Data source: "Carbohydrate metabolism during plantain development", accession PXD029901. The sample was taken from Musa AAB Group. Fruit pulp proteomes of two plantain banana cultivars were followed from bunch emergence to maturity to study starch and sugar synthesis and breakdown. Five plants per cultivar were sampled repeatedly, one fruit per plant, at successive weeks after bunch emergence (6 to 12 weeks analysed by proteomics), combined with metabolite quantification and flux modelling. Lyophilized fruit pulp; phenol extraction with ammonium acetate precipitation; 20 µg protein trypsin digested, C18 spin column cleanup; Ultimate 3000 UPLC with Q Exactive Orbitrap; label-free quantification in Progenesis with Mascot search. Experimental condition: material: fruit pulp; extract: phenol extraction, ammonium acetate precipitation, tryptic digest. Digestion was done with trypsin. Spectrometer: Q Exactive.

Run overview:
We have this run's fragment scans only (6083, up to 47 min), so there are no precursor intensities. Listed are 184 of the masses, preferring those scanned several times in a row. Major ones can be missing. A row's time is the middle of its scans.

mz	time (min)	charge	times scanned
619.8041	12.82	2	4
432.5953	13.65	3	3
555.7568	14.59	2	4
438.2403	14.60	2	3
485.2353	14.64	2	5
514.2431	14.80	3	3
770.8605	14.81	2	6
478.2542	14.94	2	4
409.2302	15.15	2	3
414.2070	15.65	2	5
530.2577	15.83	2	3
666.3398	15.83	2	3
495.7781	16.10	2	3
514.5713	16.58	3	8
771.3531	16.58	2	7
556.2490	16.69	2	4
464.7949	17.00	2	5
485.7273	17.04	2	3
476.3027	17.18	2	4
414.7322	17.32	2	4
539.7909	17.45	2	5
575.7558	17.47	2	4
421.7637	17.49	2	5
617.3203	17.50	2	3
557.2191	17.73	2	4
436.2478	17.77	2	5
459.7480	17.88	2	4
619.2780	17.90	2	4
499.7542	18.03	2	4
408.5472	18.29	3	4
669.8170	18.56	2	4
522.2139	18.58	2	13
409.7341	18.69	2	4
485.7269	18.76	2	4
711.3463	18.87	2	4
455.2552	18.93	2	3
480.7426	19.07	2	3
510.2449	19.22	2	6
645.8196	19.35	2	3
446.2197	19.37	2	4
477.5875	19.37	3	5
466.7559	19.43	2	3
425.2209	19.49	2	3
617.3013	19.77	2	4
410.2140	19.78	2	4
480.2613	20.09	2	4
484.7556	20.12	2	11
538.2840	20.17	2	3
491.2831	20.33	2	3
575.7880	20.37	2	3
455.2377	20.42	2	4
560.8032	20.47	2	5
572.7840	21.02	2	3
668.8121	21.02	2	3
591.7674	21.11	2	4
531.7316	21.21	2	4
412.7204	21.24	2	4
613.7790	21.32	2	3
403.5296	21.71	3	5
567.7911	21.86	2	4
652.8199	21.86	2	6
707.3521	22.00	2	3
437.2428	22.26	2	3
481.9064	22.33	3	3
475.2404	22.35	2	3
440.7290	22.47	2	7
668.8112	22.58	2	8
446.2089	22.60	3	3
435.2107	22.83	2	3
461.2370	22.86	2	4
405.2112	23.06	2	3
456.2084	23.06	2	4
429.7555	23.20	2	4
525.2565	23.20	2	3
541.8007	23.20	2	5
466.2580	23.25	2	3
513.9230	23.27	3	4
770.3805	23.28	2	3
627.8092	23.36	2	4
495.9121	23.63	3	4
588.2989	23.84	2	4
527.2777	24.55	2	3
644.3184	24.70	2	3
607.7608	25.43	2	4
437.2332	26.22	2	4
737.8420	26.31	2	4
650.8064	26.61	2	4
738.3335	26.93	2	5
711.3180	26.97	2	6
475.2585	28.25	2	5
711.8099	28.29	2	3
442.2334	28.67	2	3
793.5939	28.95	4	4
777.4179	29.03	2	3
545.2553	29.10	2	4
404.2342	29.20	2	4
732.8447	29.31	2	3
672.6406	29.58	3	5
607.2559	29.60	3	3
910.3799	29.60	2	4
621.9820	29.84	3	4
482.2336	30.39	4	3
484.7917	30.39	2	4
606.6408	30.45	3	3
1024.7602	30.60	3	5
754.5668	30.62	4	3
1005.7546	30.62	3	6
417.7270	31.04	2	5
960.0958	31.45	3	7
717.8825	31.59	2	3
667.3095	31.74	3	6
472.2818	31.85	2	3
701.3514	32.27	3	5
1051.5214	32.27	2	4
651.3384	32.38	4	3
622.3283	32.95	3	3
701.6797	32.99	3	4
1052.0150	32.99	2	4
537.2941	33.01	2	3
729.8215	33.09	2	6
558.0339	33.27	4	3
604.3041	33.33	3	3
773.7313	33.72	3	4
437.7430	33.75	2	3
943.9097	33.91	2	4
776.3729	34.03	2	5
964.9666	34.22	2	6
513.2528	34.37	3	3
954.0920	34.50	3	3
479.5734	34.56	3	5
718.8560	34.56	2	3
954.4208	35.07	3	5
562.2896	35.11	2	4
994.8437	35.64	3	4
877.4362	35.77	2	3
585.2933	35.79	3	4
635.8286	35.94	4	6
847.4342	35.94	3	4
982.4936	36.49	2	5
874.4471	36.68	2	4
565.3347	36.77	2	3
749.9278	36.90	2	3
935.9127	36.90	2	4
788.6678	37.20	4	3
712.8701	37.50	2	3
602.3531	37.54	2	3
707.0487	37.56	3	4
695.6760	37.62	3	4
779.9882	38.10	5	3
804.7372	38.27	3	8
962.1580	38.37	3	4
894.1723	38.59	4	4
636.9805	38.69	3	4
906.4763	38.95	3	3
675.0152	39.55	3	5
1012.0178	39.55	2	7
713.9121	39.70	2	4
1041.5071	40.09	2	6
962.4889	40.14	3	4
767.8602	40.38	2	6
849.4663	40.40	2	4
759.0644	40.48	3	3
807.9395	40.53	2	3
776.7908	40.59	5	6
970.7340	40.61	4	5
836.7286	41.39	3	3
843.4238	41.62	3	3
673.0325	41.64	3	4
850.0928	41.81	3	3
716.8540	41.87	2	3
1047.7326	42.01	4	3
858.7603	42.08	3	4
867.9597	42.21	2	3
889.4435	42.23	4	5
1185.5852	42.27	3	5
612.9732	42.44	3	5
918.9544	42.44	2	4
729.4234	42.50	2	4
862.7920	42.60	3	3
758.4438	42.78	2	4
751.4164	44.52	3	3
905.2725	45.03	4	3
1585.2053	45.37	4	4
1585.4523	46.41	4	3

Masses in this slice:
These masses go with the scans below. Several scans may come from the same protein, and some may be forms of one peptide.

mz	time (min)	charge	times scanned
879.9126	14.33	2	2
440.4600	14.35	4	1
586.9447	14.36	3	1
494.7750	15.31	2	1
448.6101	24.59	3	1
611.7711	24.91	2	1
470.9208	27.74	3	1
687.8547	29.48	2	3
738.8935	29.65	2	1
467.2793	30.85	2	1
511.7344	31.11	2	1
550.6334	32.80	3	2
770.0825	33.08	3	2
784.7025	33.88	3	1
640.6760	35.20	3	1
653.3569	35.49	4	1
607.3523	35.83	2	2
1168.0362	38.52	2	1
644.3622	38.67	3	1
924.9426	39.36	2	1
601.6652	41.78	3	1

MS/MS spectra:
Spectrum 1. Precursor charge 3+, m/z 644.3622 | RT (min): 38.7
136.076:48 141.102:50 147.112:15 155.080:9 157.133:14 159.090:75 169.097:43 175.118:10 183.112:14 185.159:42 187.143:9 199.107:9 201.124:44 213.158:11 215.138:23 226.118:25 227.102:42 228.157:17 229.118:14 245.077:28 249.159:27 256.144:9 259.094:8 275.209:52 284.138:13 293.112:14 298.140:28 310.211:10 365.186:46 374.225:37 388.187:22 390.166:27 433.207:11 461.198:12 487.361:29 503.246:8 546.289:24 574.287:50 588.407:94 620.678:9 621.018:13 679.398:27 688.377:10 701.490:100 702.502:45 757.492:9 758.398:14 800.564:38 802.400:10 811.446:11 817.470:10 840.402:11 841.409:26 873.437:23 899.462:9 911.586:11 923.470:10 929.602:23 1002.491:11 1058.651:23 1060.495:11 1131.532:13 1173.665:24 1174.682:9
Ion assignments: {"136.08": "imm(Y)", "141.10": "a2+", "147.11": "y1+", "169.10": "b2+", "187.14": "internal IT-CO", "199.11": "internal PE-CO", "201.12": "internal LD-CO", "213.16": "internal VI", "215.14": "internal IT", "227.10": "internal PE", "229.12": "internal LD", "245.08": "internal DE", "259.09": "internal EE", "275.21": "y2+", "293.11": "internal EY", "298.14": "b3+", "390.17": "internal PEY", "433.21": "a4+", "461.20": "b4+", "487.36": "y4+", "503.25": "internal PEYL", "546.29": "a5+", "574.29": "b5+", "588.41": "y5+", "620.68": "y16+++", "621.02": "y16+++ isotope", "679.40": "y12++", "701.49": "y6+", "758.40": "b7+", "800.56": "y7+", "817.47": "y14++", "873.44": "b8+", "911.59": "y8-H2O+", "929.60": "y8+", "1002.49": "b9+", "1058.65": "y9+", "1131.53": "b10+", "1173.67": "y10+"}
Peptide: APEYLALDEEVITLVKK (confidence 99%)
Source protein: (wild Malaysian banana) hypothetical protein (GSMUA_190400.1, A0A804IH80, Musa acuminata)

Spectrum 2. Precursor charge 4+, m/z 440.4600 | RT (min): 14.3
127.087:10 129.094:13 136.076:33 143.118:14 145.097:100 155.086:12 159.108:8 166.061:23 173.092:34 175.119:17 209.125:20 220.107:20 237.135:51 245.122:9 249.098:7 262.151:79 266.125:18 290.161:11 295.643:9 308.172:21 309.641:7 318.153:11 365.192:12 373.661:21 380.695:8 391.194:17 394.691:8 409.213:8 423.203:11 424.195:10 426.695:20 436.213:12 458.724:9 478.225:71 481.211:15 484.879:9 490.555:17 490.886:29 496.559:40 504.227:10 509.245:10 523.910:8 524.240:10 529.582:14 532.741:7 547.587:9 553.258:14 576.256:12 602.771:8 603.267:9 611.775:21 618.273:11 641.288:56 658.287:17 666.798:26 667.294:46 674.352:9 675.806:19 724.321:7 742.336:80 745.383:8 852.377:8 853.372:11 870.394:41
Ion assignments: {"136.08": "imm(Y)", "145.10": "a2+", "173.09": "b2+", "175.12": "y1+", "237.14": "internal VH", "245.12": "y2-NH3+", "262.15": "y2+", "266.13": "internal HQ", "308.17": "internal AVH", "365.19": "internal VHQ", "391.19": "y3+", "424.20": "internal HQAS", "426.70": "y7-H2O++", "436.21": "b9-H2O++", "478.23": "y4+", "496.56": "y13+++", "504.23": "y8++", "509.25": "b10++", "529.58": "y14+++", "532.74": "y9++", "553.26": "y15+++", "576.26": "y10++", "602.77": "y11-H2O++", "603.27": "y11-NH3++", "611.78": "y11++", "641.29": "y5+", "666.80": "y12-H2O++", "667.29": "y12-NH3++", "675.81": "y12++", "724.32": "y6-H2O+", "742.34": "y6+", "852.38": "y7-H2O+", "853.37": "y7-NH3+", "870.39": "y7+"}
Peptide: TAVHQASGHQTYSESR (confidence 99%)
Source protein: a variant or close relative of (wild Malaysian banana) hypothetical protein (GSMUA_190400.1, A0A804IH80, Musa acuminata)

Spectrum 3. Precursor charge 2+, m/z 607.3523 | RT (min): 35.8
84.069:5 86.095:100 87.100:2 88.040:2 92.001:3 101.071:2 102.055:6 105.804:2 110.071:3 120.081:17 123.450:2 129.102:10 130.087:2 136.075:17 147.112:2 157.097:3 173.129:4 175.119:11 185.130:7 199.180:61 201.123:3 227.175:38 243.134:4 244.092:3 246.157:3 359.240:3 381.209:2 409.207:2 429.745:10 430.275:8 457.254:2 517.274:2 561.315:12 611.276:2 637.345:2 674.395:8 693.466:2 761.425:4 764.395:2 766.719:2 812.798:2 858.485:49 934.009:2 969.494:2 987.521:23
Ion assignments: none
Peptide: no confident match

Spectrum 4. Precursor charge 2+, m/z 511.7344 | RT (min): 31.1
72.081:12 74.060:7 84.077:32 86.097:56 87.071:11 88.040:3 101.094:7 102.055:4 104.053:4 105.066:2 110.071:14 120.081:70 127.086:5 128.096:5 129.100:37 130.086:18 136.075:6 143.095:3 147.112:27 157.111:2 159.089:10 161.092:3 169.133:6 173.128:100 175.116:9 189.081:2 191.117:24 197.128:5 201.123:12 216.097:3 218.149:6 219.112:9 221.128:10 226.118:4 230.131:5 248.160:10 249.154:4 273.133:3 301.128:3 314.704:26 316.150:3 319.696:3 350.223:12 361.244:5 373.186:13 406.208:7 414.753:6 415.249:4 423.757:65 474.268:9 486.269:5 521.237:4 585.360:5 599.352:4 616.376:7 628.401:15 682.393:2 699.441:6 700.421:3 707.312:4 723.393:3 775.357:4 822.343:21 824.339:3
Ion assignments: {"86.10": "imm(L/I)", "88.04": "imm(D)", "104.05": "imm(M)", "130.09": "y1-NH3+", "147.11": "y1+", "159.09": "imm(W)", "173.13": "a2+", "201.12": "b2+", "218.15": "y2+", "316.15": "b3+", "406.21": "y4+", "521.24": "y5+", "707.31": "y6+", "822.34": "y7+"}
Peptide: SIDWDGMAK (confidence 99%)
Source protein: ATP synthase subunit d, mitochondrial (GSMUA_329700.1, A0A804L0W3, Musa acuminata)

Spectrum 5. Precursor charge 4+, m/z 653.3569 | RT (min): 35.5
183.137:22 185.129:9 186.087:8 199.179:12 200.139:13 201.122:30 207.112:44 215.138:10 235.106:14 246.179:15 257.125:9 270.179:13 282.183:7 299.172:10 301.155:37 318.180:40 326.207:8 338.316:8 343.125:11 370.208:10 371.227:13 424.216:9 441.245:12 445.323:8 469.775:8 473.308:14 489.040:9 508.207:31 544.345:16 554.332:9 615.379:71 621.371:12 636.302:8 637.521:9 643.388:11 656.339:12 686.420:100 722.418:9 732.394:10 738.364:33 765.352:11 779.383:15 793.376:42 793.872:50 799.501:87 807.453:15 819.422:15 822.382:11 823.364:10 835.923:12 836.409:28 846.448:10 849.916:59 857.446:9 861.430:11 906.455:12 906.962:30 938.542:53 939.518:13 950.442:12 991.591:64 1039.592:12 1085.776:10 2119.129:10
Ion assignments: {"185.13": "internal IA", "186.09": "internal GQ", "200.14": "internal AK", "207.11": "a2+", "235.11": "b2+", "246.18": "y2+", "257.13": "internal AAN", "282.18": "internal PIA", "299.17": "internal GQL", "370.21": "internal AANL", "371.23": "internal IASV", "473.31": "y4+", "508.21": "b5+", "544.35": "y5+", "615.38": "y6+", "636.30": "b6+", "686.42": "y7+", "793.38": "b15++", "793.87": "b15++ isotope", "799.50": "y8+", "846.45": "b8+", "849.92": "b16++", "906.46": "b17++", "939.52": "y18++"}
Peptide: FSDSAKPIASVC(+57.02)HGQLILAAANLVK (confidence 99%)
Source protein: (wild Malaysian banana) hypothetical protein (GSMUA_190400.1, A0A804IH80, Musa acuminata)

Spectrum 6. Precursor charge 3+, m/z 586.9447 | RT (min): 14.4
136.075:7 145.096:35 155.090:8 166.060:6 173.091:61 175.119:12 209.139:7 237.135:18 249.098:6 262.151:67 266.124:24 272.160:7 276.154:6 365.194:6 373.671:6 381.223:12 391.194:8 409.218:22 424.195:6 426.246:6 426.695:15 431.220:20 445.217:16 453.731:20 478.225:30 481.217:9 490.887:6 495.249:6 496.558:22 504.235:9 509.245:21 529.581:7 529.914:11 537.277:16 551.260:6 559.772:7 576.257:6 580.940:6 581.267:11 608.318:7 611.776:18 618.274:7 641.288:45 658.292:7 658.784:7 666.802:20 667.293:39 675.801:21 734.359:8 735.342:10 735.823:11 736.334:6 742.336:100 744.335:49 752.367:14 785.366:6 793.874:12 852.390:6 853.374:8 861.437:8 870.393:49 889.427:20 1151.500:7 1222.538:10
Same neutral mass as scan 2, in a different charge state and at about the same time. Shared peaks include that scan's y6+, y7+, y8++, y10++, y11++, y12++, y13+++ and y14+++.
Ion assignments: {"136.08": "imm(Y)", "145.10": "a2+", "173.09": "b2+", "175.12": "y1+", "209.14": "internal VH-CO", "237.14": "internal VH", "262.15": "y2+", "266.12": "internal HQ", "272.16": "b3+", "365.19": "internal VHQ", "381.22": "a4+", "391.19": "y3+", "409.22": "b4+", "424.20": "internal HQAS", "426.70": "y7-H2O++", "445.22": "b9++", "478.23": "y4+", "496.56": "y13+++", "504.24": "y8++", "509.25": "b10++", "529.58": "y14+++", "529.91": "y14+++ isotope", "537.28": "b5+", "551.26": "b11-NH3++", "559.77": "b11++", "576.26": "y10++", "580.94": "parent-H2O+++", "581.27": "parent-NH3+++", "608.32": "b6+", "611.78": "y11++", "641.29": "y5+", "666.80": "y12-H2O++", "667.29": "y12-NH3++", "675.80": "y12++", "734.36": "b8-H2O+", "735.34": "b8-NH3+", "735.82": "y13-NH3++", "742.34": "y6+", "744.34": "y13++", "752.37": "b8+", "793.87": "y14++", "852.39": "y7-H2O+", "853.37": "y7-NH3+", "861.44": "a9+", "870.39": "y7+", "889.43": "b9+", "1151.50": "y10+", "1222.54": "y11+"}
Peptide: TAVHQASGHQTYSESR (confidence 99%)
Source protein: a variant or close relative of (wild Malaysian banana) hypothetical protein (GSMUA_190400.1, A0A804IH80, Musa acuminata)

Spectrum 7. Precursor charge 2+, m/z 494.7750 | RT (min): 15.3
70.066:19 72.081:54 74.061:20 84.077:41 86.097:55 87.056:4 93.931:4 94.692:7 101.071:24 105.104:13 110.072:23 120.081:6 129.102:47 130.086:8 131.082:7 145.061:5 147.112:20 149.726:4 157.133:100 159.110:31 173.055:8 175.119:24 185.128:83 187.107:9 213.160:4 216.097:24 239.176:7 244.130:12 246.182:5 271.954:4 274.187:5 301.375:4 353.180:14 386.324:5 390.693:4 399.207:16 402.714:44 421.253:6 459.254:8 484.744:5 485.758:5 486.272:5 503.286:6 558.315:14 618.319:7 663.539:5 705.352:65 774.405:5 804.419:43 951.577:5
Ion assignments: {"72.08": "imm(V)", "86.10": "imm(L/I)", "129.10": "y1-H2O+", "130.09": "y1-NH3+", "147.11": "y1+", "157.13": "a2+", "185.13": "b2+", "187.11": "internal VS", "213.16": "internal LV", "353.18": "y6++", "402.71": "y7++", "459.25": "y8++", "486.27": "y4-NH3+", "618.32": "y5+", "705.35": "y6+", "804.42": "y7+"}
Peptide: ALVSDEARK (confidence 95%)
Source protein: ATP synthase subunit d, mitochondrial (GSMUA_329700.1, A0A804L0W3, Musa acuminata)

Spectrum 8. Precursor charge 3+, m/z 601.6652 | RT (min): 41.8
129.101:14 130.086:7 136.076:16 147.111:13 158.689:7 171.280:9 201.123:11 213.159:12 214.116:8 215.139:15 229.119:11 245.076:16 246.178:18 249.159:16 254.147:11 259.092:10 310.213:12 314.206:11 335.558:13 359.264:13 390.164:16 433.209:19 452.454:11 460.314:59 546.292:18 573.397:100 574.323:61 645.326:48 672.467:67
Relative to scan 1, this peptide measures about 128.09 Da lighter. The peaks in common include that scan's y1+. Shifted by that mass: scan 1's y4+ to 359.26 (y3+ here), y5+ to 460.31 (y4+ here), y6+ to 573.40 (y5+ here), y7+ to 672.47 (y6+ here).
Ion assignments: {"129.10": "y1-H2O+", "130.09": "y1-NH3+", "136.08": "imm(Y)", "147.11": "y1+", "201.12": "internal LD-CO", "213.16": "internal VI", "215.14": "internal IT", "229.12": "internal LD", "245.08": "internal DE", "246.18": "y2+", "259.09": "internal EE", "314.21": "internal VIT", "359.26": "y3+", "390.16": "internal PEY", "460.31": "y4+", "573.40": "y5+", "645.33": "b6+", "672.47": "y6+"}
Peptide: APEYLALDEEVITLVK (confidence 90%)
Source protein: (wild Malaysian banana) hypothetical protein (GSMUA_190400.1, A0A804IH80, Musa acuminata)

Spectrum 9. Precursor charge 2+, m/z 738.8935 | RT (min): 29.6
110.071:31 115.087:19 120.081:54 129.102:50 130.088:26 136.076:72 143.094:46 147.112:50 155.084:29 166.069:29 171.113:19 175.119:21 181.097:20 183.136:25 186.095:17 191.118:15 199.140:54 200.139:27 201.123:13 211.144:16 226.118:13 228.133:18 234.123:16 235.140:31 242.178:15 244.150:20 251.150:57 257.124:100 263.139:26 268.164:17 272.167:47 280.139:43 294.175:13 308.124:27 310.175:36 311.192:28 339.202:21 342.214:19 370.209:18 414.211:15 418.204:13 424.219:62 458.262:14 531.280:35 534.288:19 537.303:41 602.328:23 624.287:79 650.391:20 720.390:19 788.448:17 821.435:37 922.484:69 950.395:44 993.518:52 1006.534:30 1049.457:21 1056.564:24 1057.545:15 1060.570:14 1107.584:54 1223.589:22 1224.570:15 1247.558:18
Ion assignments: {"115.09": "a2+", "129.10": "y1-H2O+", "130.09": "y1-NH3+", "136.08": "imm(Y)", "147.11": "y1+", "257.12": "b3+", "310.18": "y2+", "342.21": "a4+", "370.21": "b4+", "424.22": "y3+", "537.30": "y4+", "602.33": "y10-NH3++", "650.39": "y5+", "922.48": "b9-H2O+", "1006.53": "y8+", "1107.58": "y9+"}
Peptide: AANLTNNQIINYK (confidence 99%)
Source protein: Clathrin heavy chain (GSMUA_123430.1, A0A804IQR0, Musa acuminata)

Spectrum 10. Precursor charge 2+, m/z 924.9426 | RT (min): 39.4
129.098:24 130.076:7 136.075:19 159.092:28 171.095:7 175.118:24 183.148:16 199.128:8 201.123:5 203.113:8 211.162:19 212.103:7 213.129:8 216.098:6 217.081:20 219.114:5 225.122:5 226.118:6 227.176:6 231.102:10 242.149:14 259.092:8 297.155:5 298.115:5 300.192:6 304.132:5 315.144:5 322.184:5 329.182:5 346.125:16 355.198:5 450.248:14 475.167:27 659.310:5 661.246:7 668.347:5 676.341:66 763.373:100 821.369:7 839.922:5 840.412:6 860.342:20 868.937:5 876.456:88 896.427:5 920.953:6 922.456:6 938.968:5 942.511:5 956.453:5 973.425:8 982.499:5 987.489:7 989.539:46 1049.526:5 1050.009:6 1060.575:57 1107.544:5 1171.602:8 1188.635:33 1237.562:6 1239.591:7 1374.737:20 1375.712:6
Ion assignments: {"159.09": "imm(W)", "175.12": "y1+", "201.12": "internal LS", "217.08": "b2+", "227.18": "internal IL", "259.09": "internal EE", "315.14": "internal WQ", "322.18": "y2+", "346.13": "b3+", "450.25": "y3+", "475.17": "b4+", "659.31": "y5-NH3+", "661.25": "b5+", "676.34": "y5+", "763.37": "y6+", "860.34": "b7+", "876.46": "y7+", "973.43": "b8+", "989.54": "y8+", "1060.58": "y9+", "1171.60": "y10-NH3+", "1188.64": "y10+"}
Peptide: SEEEWQAILSPEQFR (confidence 99%)
Source protein: Peptide-methionine (R)-S-oxide reductase (GSMUA_339470.1, A0A804K3C4, Musa acuminata)

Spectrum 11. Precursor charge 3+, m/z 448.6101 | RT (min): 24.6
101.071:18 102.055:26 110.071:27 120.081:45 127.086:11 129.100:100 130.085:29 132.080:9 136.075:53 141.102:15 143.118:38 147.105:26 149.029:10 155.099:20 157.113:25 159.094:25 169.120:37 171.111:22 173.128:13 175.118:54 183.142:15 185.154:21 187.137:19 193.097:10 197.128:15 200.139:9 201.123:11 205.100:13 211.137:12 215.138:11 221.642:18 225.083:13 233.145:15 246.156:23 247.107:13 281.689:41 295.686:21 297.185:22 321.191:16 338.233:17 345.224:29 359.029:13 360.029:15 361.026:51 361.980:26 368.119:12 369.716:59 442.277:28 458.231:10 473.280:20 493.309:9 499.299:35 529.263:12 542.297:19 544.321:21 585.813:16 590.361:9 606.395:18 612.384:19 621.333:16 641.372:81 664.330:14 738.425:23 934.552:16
Ion assignments: {"101.07": "imm(Q)", "175.12": "y1+", "197.13": "b4-NH3++", "321.19": "y6++", "345.22": "y3+", "369.72": "y7++", "473.28": "y4+", "493.31": "internal PAKPV", "544.32": "y5+", "590.36": "internal PAKPVP", "606.40": "b6+", "641.37": "y6+", "738.43": "y7+", "934.55": "y9+"}
Peptide: LPAKPVPPAQAVR (confidence 99%)
Source protein: (wild Malaysian banana) hypothetical protein (GSMUA_224110.1, A0A804KGE1, Musa acuminata)

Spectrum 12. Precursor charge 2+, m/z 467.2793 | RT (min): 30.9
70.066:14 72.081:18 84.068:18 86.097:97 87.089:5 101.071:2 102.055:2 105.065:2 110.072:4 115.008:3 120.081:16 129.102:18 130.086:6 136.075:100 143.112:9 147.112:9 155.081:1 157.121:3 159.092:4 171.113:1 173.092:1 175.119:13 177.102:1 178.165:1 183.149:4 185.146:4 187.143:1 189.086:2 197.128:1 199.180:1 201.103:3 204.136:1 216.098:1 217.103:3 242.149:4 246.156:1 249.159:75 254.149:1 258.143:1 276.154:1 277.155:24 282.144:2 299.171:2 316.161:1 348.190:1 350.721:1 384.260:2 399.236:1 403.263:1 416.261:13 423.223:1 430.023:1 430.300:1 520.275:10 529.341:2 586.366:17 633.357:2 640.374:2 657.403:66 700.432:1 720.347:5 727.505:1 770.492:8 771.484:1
Ion assignments: {"86.10": "imm(L/I)", "136.08": "imm(Y)", "171.11": "internal GL", "175.12": "y1+", "242.15": "internal LAG", "246.16": "y2+", "249.16": "a2+", "277.16": "b2+", "299.17": "internal AGLG", "348.19": "b3+", "399.24": "y4-NH3+", "416.26": "y4+", "529.34": "y5+", "586.37": "y6+", "640.37": "y7-NH3+", "657.40": "y7+", "770.49": "y8+"}
Peptide: YLAGLGIAR (confidence 99%)
Source protein: Band 7 domain-containing protein (A0A804JZP5, Musa acuminata)

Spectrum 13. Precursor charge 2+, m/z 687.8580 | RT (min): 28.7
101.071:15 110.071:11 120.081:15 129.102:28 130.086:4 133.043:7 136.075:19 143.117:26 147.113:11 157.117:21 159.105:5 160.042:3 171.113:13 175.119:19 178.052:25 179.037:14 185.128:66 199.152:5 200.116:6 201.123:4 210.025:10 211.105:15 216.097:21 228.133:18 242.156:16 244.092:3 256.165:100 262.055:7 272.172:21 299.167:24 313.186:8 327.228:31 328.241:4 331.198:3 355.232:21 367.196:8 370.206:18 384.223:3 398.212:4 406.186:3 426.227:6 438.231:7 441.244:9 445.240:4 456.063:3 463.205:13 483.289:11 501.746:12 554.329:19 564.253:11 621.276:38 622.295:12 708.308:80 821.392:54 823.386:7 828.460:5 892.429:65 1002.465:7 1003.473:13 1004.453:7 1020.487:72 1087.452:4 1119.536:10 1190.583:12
Ion assignments: {"101.07": "imm(Q)", "133.04": "imm(C(cam))", "143.12": "internal AV-CO", "171.11": "internal AV", "175.12": "y1+", "185.13": "b2+", "201.12": "internal LS", "216.10": "internal GTG", "228.13": "internal VQ", "256.17": "b3+", "313.19": "internal QAL", "355.23": "b4+", "370.21": "internal AAVQ", "406.19": "y3+", "463.21": "y4+", "483.29": "b5+", "501.75": "y10-H2O++", "554.33": "b6+", "564.25": "y5+", "621.28": "y6+", "708.31": "y7+", "821.39": "y8+", "892.43": "y9+", "1020.49": "y10+", "1190.58": "y12+"}
Peptide: IAAVQALSGTGAC(+57.02)R (confidence 90%)
Source protein: Aspartate aminotransferase (GSMUA_162120.1, A0A804JGT6, Musa acuminata)

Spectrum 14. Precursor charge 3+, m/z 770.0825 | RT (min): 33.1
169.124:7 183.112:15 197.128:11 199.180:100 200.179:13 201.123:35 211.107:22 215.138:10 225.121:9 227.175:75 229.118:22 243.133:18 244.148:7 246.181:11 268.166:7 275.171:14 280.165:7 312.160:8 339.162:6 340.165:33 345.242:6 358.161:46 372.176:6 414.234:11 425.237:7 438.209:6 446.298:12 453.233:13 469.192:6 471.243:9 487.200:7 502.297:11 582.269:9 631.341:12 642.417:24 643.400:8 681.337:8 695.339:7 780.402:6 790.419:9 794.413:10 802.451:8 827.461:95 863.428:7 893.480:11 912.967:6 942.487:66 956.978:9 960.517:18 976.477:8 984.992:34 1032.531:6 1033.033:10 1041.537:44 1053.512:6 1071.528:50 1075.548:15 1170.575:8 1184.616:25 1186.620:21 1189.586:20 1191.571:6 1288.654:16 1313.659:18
Ion assignments: none
Peptide: not identified

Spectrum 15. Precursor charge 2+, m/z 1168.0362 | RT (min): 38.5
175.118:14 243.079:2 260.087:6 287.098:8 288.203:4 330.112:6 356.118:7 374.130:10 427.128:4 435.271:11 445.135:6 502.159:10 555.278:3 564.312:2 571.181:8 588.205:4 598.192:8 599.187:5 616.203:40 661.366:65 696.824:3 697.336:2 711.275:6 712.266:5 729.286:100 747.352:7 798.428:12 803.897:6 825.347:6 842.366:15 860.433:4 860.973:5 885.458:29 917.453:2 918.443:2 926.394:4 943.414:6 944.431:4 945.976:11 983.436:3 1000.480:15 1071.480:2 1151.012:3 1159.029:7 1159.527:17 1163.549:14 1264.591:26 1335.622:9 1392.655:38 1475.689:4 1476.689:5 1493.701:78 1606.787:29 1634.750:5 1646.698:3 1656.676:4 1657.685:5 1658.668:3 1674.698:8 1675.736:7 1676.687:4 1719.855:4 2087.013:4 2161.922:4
Ion assignments: {"175.12": "y1+", "243.08": "b2+", "260.09": "internal SDG", "287.10": "internal DGN", "288.20": "y2+", "330.11": "b3+", "374.13": "internal SDGN", "427.13": "b4-H2O+", "435.27": "y3+", "445.14": "b4+", "502.16": "b5+", "564.31": "y4+", "588.21": "a6+", "598.19": "b6-H2O+", "616.20": "b6+", "661.37": "y5+", "696.82": "y12++", "711.28": "b7-H2O+", "712.27": "b7-NH3+", "729.29": "b7+", "747.35": "y13++", "798.43": "y6+", "803.90": "y14++", "825.35": "b8-NH3+", "842.37": "b8+", "860.43": "y15++", "885.46": "y7+", "917.45": "y16++", "926.39": "b9-NH3+", "943.41": "b9+", "945.98": "y17++", "1000.48": "y8+", "1071.48": "b11+", "1159.03": "parent-H2O++", "1159.53": "parent-NH3++", "1163.55": "y9+", "1264.59": "y10+", "1335.62": "y11+", "1392.66": "y12+", "1475.69": "y13-H2O+", "1476.69": "y13-NH3+", "1493.70": "y13+", "1606.79": "y14+", "1656.68": "b16-H2O+", "1657.69": "b16-NH3+", "1674.70": "b16+", "1719.86": "y15+"}
Peptide: C(+39.99)VSDGNLITGATYDSHPEFIR (confidence 75%)
Source protein: (wild Malaysian banana) hypothetical protein (GSMUA_190400.1, A0A804IH80, Musa acuminata), if the peptide is right

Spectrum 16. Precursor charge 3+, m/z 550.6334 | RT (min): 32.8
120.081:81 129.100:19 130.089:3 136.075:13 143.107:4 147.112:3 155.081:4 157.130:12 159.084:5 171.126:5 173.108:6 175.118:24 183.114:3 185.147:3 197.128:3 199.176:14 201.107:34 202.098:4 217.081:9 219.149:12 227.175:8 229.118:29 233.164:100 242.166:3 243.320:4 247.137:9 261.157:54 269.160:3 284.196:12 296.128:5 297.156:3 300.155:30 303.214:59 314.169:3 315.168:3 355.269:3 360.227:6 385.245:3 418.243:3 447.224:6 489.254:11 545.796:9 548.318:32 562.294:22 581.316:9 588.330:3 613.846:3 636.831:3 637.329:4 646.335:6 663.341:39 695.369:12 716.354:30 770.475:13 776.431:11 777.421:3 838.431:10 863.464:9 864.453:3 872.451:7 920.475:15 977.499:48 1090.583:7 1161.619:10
Ion assignments: {"120.08": "imm(F)", "175.12": "y1+", "229.12": "internal VE", "233.16": "a2+", "261.16": "b2+", "300.16": "internal VEA", "303.21": "y2+", "314.17": "internal EAL", "315.17": "internal LGGS", "360.23": "b3+", "418.24": "y3+", "447.22": "internal FVEA", "489.25": "y10++", "545.80": "y11++", "562.29": "y5+", "581.32": "y12++", "636.83": "y13-H2O++", "637.33": "y13-H2O++ isotope", "663.34": "y6+", "695.37": "y14++", "776.43": "y7+", "863.46": "y8+", "920.48": "y9+", "977.50": "y10+", "1090.58": "y11+", "1161.62": "y12+"}
Peptide: LFVEALGGSITGSDKR (confidence 99%)
Source protein: (wild Malaysian banana) hypothetical protein (GSMUA_190400.1, A0A804IH80, Musa acuminata)

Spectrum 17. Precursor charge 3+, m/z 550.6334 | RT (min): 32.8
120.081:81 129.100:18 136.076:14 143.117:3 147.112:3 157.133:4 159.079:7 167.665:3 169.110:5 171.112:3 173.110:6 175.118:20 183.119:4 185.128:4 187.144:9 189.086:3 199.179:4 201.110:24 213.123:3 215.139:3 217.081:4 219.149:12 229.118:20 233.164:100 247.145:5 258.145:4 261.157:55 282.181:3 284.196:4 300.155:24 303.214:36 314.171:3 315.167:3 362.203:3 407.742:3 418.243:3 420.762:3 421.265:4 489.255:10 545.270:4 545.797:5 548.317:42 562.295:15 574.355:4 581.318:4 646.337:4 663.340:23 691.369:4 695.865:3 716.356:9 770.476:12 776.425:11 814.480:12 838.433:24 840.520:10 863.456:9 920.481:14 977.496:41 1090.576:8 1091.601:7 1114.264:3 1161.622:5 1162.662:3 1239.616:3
The same precursor as scan 16 and at about the same time. Recurring here: scan 16's y8+, y9+, y10+, y10++, y11+, y11++, y12+ and y12++.
Ion assignments: {"120.08": "imm(F)", "143.12": "internal LG-CO", "157.13": "internal AL-CO", "171.11": "internal LG", "175.12": "y1+", "185.13": "internal AL", "187.14": "internal IT-CO", "201.11": "y3-NH3++", "215.14": "internal IT", "219.15": "internal FV-CO", "229.12": "internal VE", "233.16": "a2+", "247.15": "internal FV", "258.15": "internal GSI", "261.16": "b2+", "300.16": "internal VEA", "303.21": "y2+", "314.17": "internal EAL", "315.17": "internal LGGS", "418.24": "y3+", "489.26": "y10++", "545.27": "y5-NH3+", "545.80": "y11++", "562.30": "y5+", "581.32": "y12++", "663.34": "y6+", "776.43": "y7+", "863.46": "y8+", "920.48": "y9+", "977.50": "y10+", "1090.58": "y11+", "1161.62": "y12+"}
Peptide: LFVEALGGSITGSDKR (confidence 99%)
Source protein: (wild Malaysian banana) hypothetical protein (GSMUA_190400.1, A0A804IH80, Musa acuminata)

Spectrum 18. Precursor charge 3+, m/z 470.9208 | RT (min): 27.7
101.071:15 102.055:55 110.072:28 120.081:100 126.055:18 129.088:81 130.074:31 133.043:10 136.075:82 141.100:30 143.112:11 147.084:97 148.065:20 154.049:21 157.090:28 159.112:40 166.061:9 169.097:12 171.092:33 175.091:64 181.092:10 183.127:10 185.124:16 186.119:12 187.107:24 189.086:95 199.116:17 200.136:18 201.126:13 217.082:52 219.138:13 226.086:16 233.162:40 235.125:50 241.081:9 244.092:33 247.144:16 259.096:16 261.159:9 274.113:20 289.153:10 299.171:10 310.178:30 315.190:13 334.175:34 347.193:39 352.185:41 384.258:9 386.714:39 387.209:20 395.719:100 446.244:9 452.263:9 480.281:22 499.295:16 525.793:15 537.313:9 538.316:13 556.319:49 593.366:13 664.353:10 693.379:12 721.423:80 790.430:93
Ion assignments: {"110.07": "imm(H)", "120.08": "imm(F)", "244.09": "b3-H2O+", "334.18": "internal SVF", "347.19": "y7++", "387.21": "y8-NH3++", "395.72": "y8++", "452.26": "y9++", "499.30": "y5+", "525.79": "y10++", "556.32": "y6+", "693.38": "y7+", "790.43": "y8+"}
Peptide: SSSVFIPHGPGAVR (confidence 90%)
Source protein: Band 7 domain-containing protein (A0A804JZP5, Musa acuminata)

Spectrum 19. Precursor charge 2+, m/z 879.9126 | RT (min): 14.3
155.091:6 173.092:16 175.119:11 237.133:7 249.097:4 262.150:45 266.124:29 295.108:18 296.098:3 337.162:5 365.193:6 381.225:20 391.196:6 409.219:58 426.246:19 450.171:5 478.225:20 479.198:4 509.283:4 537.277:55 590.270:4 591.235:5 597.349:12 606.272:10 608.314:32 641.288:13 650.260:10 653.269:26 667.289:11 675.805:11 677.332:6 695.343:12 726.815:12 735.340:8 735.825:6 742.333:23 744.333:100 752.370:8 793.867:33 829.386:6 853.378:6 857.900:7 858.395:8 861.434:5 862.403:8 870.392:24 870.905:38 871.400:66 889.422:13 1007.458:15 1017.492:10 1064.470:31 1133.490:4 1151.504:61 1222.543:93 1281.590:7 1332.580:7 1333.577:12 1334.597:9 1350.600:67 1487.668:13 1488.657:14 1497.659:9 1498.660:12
The same neutral mass as scan 2, in a different charge state and at about the same time. Shared peaks include scan 2's y1+, y2+, y3+, y4+, y5+, y6+, y7+ and y12++.
Ion assignments: {"173.09": "b2+", "175.12": "y1+", "237.13": "internal VH", "262.15": "y2+", "266.12": "internal HQ", "337.16": "internal HQA", "365.19": "internal VHQ", "381.23": "a4+", "391.20": "y3+", "409.22": "b4+", "478.23": "y4+", "509.28": "a5+", "537.28": "b5+", "608.31": "b6+", "641.29": "y5+", "667.29": "y12-NH3++", "675.81": "y12++", "677.33": "b7-H2O+", "695.34": "b7+", "735.34": "b8-NH3+", "735.83": "y13-NH3++", "742.33": "y6+", "744.33": "y13++", "752.37": "b8+", "793.87": "y14++", "829.39": "y15++", "861.43": "a9+", "870.39": "y7+", "870.91": "parent-H2O++", "871.40": "parent-NH3++", "889.42": "b9+", "1007.46": "y8+", "1017.49": "b10+", "1064.47": "y9+", "1133.49": "y10-H2O+", "1151.50": "y10+", "1222.54": "y11+", "1281.59": "b12+", "1332.58": "y12-H2O+", "1333.58": "y12-NH3+", "1350.60": "y12+", "1487.67": "y13+", "1497.66": "b14+", "1498.66": "b14+ isotope"}
Peptide: TAVHQASGHQTYSESR (confidence 99%)
Source protein: a variant or close relative of (wild Malaysian banana) hypothetical protein (GSMUA_190400.1, A0A804IH80, Musa acuminata)

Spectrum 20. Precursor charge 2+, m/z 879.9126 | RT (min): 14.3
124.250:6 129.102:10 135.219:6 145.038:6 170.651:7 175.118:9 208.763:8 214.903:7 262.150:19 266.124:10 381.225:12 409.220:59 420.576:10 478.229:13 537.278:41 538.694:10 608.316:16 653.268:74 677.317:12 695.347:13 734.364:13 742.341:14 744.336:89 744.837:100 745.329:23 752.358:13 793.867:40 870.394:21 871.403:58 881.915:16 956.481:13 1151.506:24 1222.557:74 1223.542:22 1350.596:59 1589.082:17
The same precursor as scan 19 and at about the same time. Shared peaks include that scan's y4+, y6+, y7+, y10+, y11+, y12+, y13++ and y14++.
Ion assignments: {"175.12": "y1+", "262.15": "y2+", "266.12": "internal HQ", "381.23": "a4+", "409.22": "b4+", "478.23": "y4+", "537.28": "b5+", "608.32": "b6+", "695.35": "b7+", "734.36": "b8-H2O+", "742.34": "y6+", "744.34": "y13++", "744.84": "y13++ isotope", "752.36": "b8+", "793.87": "y14++", "870.39": "y7+", "871.40": "parent-NH3++", "1151.51": "y10+", "1222.56": "y11+", "1350.60": "y12+"}
Peptide: TAVHQASGHQTYSESR (confidence 99%)
Source protein: a variant or close relative of (wild Malaysian banana) hypothetical protein (GSMUA_190400.1, A0A804IH80, Musa acuminata)

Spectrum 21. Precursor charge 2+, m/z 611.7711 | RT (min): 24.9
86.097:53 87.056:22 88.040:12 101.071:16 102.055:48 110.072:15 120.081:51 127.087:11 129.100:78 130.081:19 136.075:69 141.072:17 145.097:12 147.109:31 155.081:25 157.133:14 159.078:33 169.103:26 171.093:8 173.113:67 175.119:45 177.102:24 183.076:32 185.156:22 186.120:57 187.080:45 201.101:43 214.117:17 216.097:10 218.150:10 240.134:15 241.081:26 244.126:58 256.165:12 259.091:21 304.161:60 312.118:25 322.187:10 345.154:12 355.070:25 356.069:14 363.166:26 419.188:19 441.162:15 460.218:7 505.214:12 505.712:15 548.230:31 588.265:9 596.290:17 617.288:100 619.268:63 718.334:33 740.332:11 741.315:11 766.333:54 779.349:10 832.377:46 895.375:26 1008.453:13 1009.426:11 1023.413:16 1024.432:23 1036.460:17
Ion assignments: {"87.06": "imm(N)", "88.04": "imm(D)", "102.06": "imm(E)", "120.08": "imm(F)", "159.08": "a2+", "175.12": "y1+", "216.10": "a3+", "304.16": "y2+", "345.15": "internal FNT-H2O", "363.17": "internal FNT", "419.19": "y3+", "460.22": "internal FNTP", "617.29": "y5+", "718.33": "y6+", "832.38": "y7+", "1036.46": "y9+"}
Peptide: GEGFNTPTDER (confidence 99%)
Source protein: Peptide-methionine (R)-S-oxide reductase (GSMUA_339470.1, A0A804K3C4, Musa acuminata)

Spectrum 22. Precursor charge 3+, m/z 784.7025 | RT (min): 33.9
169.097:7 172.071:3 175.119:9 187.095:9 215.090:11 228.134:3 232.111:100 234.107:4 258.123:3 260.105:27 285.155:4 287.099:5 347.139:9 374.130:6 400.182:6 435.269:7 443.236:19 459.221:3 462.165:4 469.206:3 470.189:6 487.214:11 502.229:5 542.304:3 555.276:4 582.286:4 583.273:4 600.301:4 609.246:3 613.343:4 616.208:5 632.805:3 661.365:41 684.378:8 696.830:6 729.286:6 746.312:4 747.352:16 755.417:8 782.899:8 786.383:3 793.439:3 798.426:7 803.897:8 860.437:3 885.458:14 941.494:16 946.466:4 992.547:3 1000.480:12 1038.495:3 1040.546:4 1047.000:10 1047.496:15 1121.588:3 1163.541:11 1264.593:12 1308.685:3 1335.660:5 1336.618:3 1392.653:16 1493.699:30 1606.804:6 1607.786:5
Ion assignments: {"172.07": "internal GN", "175.12": "y1+", "228.13": "internal NL", "232.11": "a2+", "260.11": "b2+", "285.16": "internal GNL", "287.10": "internal DGN", "347.14": "b3+", "374.13": "internal SDGN", "400.18": "internal DGNL", "435.27": "y3+", "443.24": "y7++", "462.17": "b4+", "616.21": "b6-NH3+", "632.81": "y10++", "661.37": "y5+", "696.83": "y12++", "729.29": "b7-NH3+", "746.31": "b7+", "747.35": "y13++", "798.43": "y6+", "803.90": "y14++", "860.44": "y15++", "885.46": "y7+", "1000.48": "y8+", "1038.50": "y19-NH3++", "1047.00": "y19++", "1047.50": "y19++ isotope", "1163.54": "y9+", "1264.59": "y10+", "1392.65": "y12+", "1493.70": "y13+"}
Peptide: C(+57.02)VSDGNLITGATYDSHPEFIR (confidence 99%)
Source protein: (wild Malaysian banana) hypothetical protein (GSMUA_190400.1, A0A804IH80, Musa acuminata)

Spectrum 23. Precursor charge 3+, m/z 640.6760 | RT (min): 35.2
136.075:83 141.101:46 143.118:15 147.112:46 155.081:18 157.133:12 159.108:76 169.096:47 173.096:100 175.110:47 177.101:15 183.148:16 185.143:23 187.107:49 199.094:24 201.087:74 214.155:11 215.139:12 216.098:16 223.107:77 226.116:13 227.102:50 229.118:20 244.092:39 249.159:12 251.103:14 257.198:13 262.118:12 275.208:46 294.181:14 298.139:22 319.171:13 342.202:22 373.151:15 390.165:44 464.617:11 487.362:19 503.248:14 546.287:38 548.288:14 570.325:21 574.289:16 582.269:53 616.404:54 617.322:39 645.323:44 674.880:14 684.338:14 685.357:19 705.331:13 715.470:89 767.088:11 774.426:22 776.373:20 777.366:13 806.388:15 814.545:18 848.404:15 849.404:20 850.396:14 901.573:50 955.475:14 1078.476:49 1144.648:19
Ion assignments: {"136.08": "imm(Y)", "141.10": "a2+", "147.11": "y1+", "169.10": "b2+", "257.20": "y2-H2O+", "275.21": "y2+", "298.14": "b3+", "342.20": "internal VEL", "390.17": "internal PEY", "487.36": "y4+", "503.25": "internal PEYL", "574.29": "b5+", "616.40": "y5+", "645.32": "b6+", "705.33": "internal PEYLAM", "715.47": "y6+", "776.37": "b7+", "814.55": "y7+", "901.57": "y8+", "1144.65": "y10+"}
Peptide: APEYLAMNESVVELVKK (confidence 99%)
Source protein: (wild Malaysian banana) hypothetical protein (GSMUA_190400.1, A0A804IH80, Musa acuminata)

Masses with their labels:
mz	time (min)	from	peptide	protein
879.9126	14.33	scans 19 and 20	TAVHQASGHQTYSESR	a variant or close relative of (wild Malaysian banana) hypothetical protein (A0A804IH80)
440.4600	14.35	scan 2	TAVHQASGHQTYSESR	a variant or close relative of (wild Malaysian banana) hypothetical protein (A0A804IH80)
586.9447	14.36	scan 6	TAVHQASGHQTYSESR	a variant or close relative of (wild Malaysian banana) hypothetical protein (A0A804IH80)
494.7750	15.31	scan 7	ALVSDEARK	ATP synthase subunit d, mitochondrial (A0A804L0W3)
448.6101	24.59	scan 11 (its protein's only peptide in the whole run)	LPAKPVPPAQAVR	(wild Malaysian banana) hypothetical protein (A0A804KGE1) (rests on one peptide)
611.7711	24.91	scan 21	GEGFNTPTDER	Peptide-methionine (R)-S-oxide reductase (A0A804K3C4)
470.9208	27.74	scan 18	SSSVFIPHGPGAVR	Band 7 domain-containing protein (A0A804JZP5)
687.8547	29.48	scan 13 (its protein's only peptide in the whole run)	IAAVQALSGTGAC(+57.02)R	Aspartate aminotransferase (A0A804JGT6) (rests on one peptide)
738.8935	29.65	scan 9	AANLTNNQIINYK	Clathrin heavy chain (A0A804IQR0)
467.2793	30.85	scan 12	YLAGLGIAR	Band 7 domain-containing protein (A0A804JZP5)
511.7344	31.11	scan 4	SIDWDGMAK	ATP synthase subunit d, mitochondrial (A0A804L0W3)
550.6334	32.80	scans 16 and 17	LFVEALGGSITGSDKR	(wild Malaysian banana) hypothetical protein (A0A804IH80)
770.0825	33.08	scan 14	no label	-
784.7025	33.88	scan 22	C(+57.02)VSDGNLITGATYDSHPEFIR	(wild Malaysian banana) hypothetical protein (A0A804IH80)
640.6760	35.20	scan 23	APEYLAMNESVVELVKK	(wild Malaysian banana) hypothetical protein (A0A804IH80)
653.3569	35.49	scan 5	FSDSAKPIASVC(+57.02)HGQLILAAANLVK	(wild Malaysian banana) hypothetical protein (A0A804IH80)
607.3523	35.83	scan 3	no label	-
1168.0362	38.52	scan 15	C(+39.99)VSDGNLITGATYDSHPEFIR (uncertain)	(wild Malaysian banana) hypothetical protein (A0A804IH80), if the peptide is right
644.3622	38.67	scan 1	APEYLALDEEVITLVKK	(wild Malaysian banana) hypothetical protein (A0A804IH80)
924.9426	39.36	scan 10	SEEEWQAILSPEQFR	Peptide-methionine (R)-S-oxide reductase (A0A804K3C4)
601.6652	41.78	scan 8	APEYLALDEEVITLVK	(wild Malaysian banana) hypothetical protein (A0A804IH80)

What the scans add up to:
- Scans 1, 2, 5, 6, 8, 16, 17, 19, 20, 22 and 23: 7 peptides of (wild Malaysian banana) hypothetical protein (GSMUA_190400.1, A0A804IH80, Musa acuminata) or of its close relatives. Scan 15 may belong here too.
- Scans 4 and 7: 2 peptides of ATP synthase subunit d, mitochondrial (GSMUA_329700.1, A0A804L0W3, Musa acuminata). These scans cover residues 19-36 of its 169 residues.
- Scans 10 and 21: 2 peptides of Peptide-methionine (R)-S-oxide reductase (GSMUA_339470.1, A0A804K3C4, Musa acuminata). These scans cover residues 85-99 and 184-194 of its 211 residues.
- Scans 12 and 18: 2 peptides of Band 7 domain-containing protein (A0A804JZP5, Musa acuminata). These scans cover residues 197-205 and 255-268 of its 285 residues.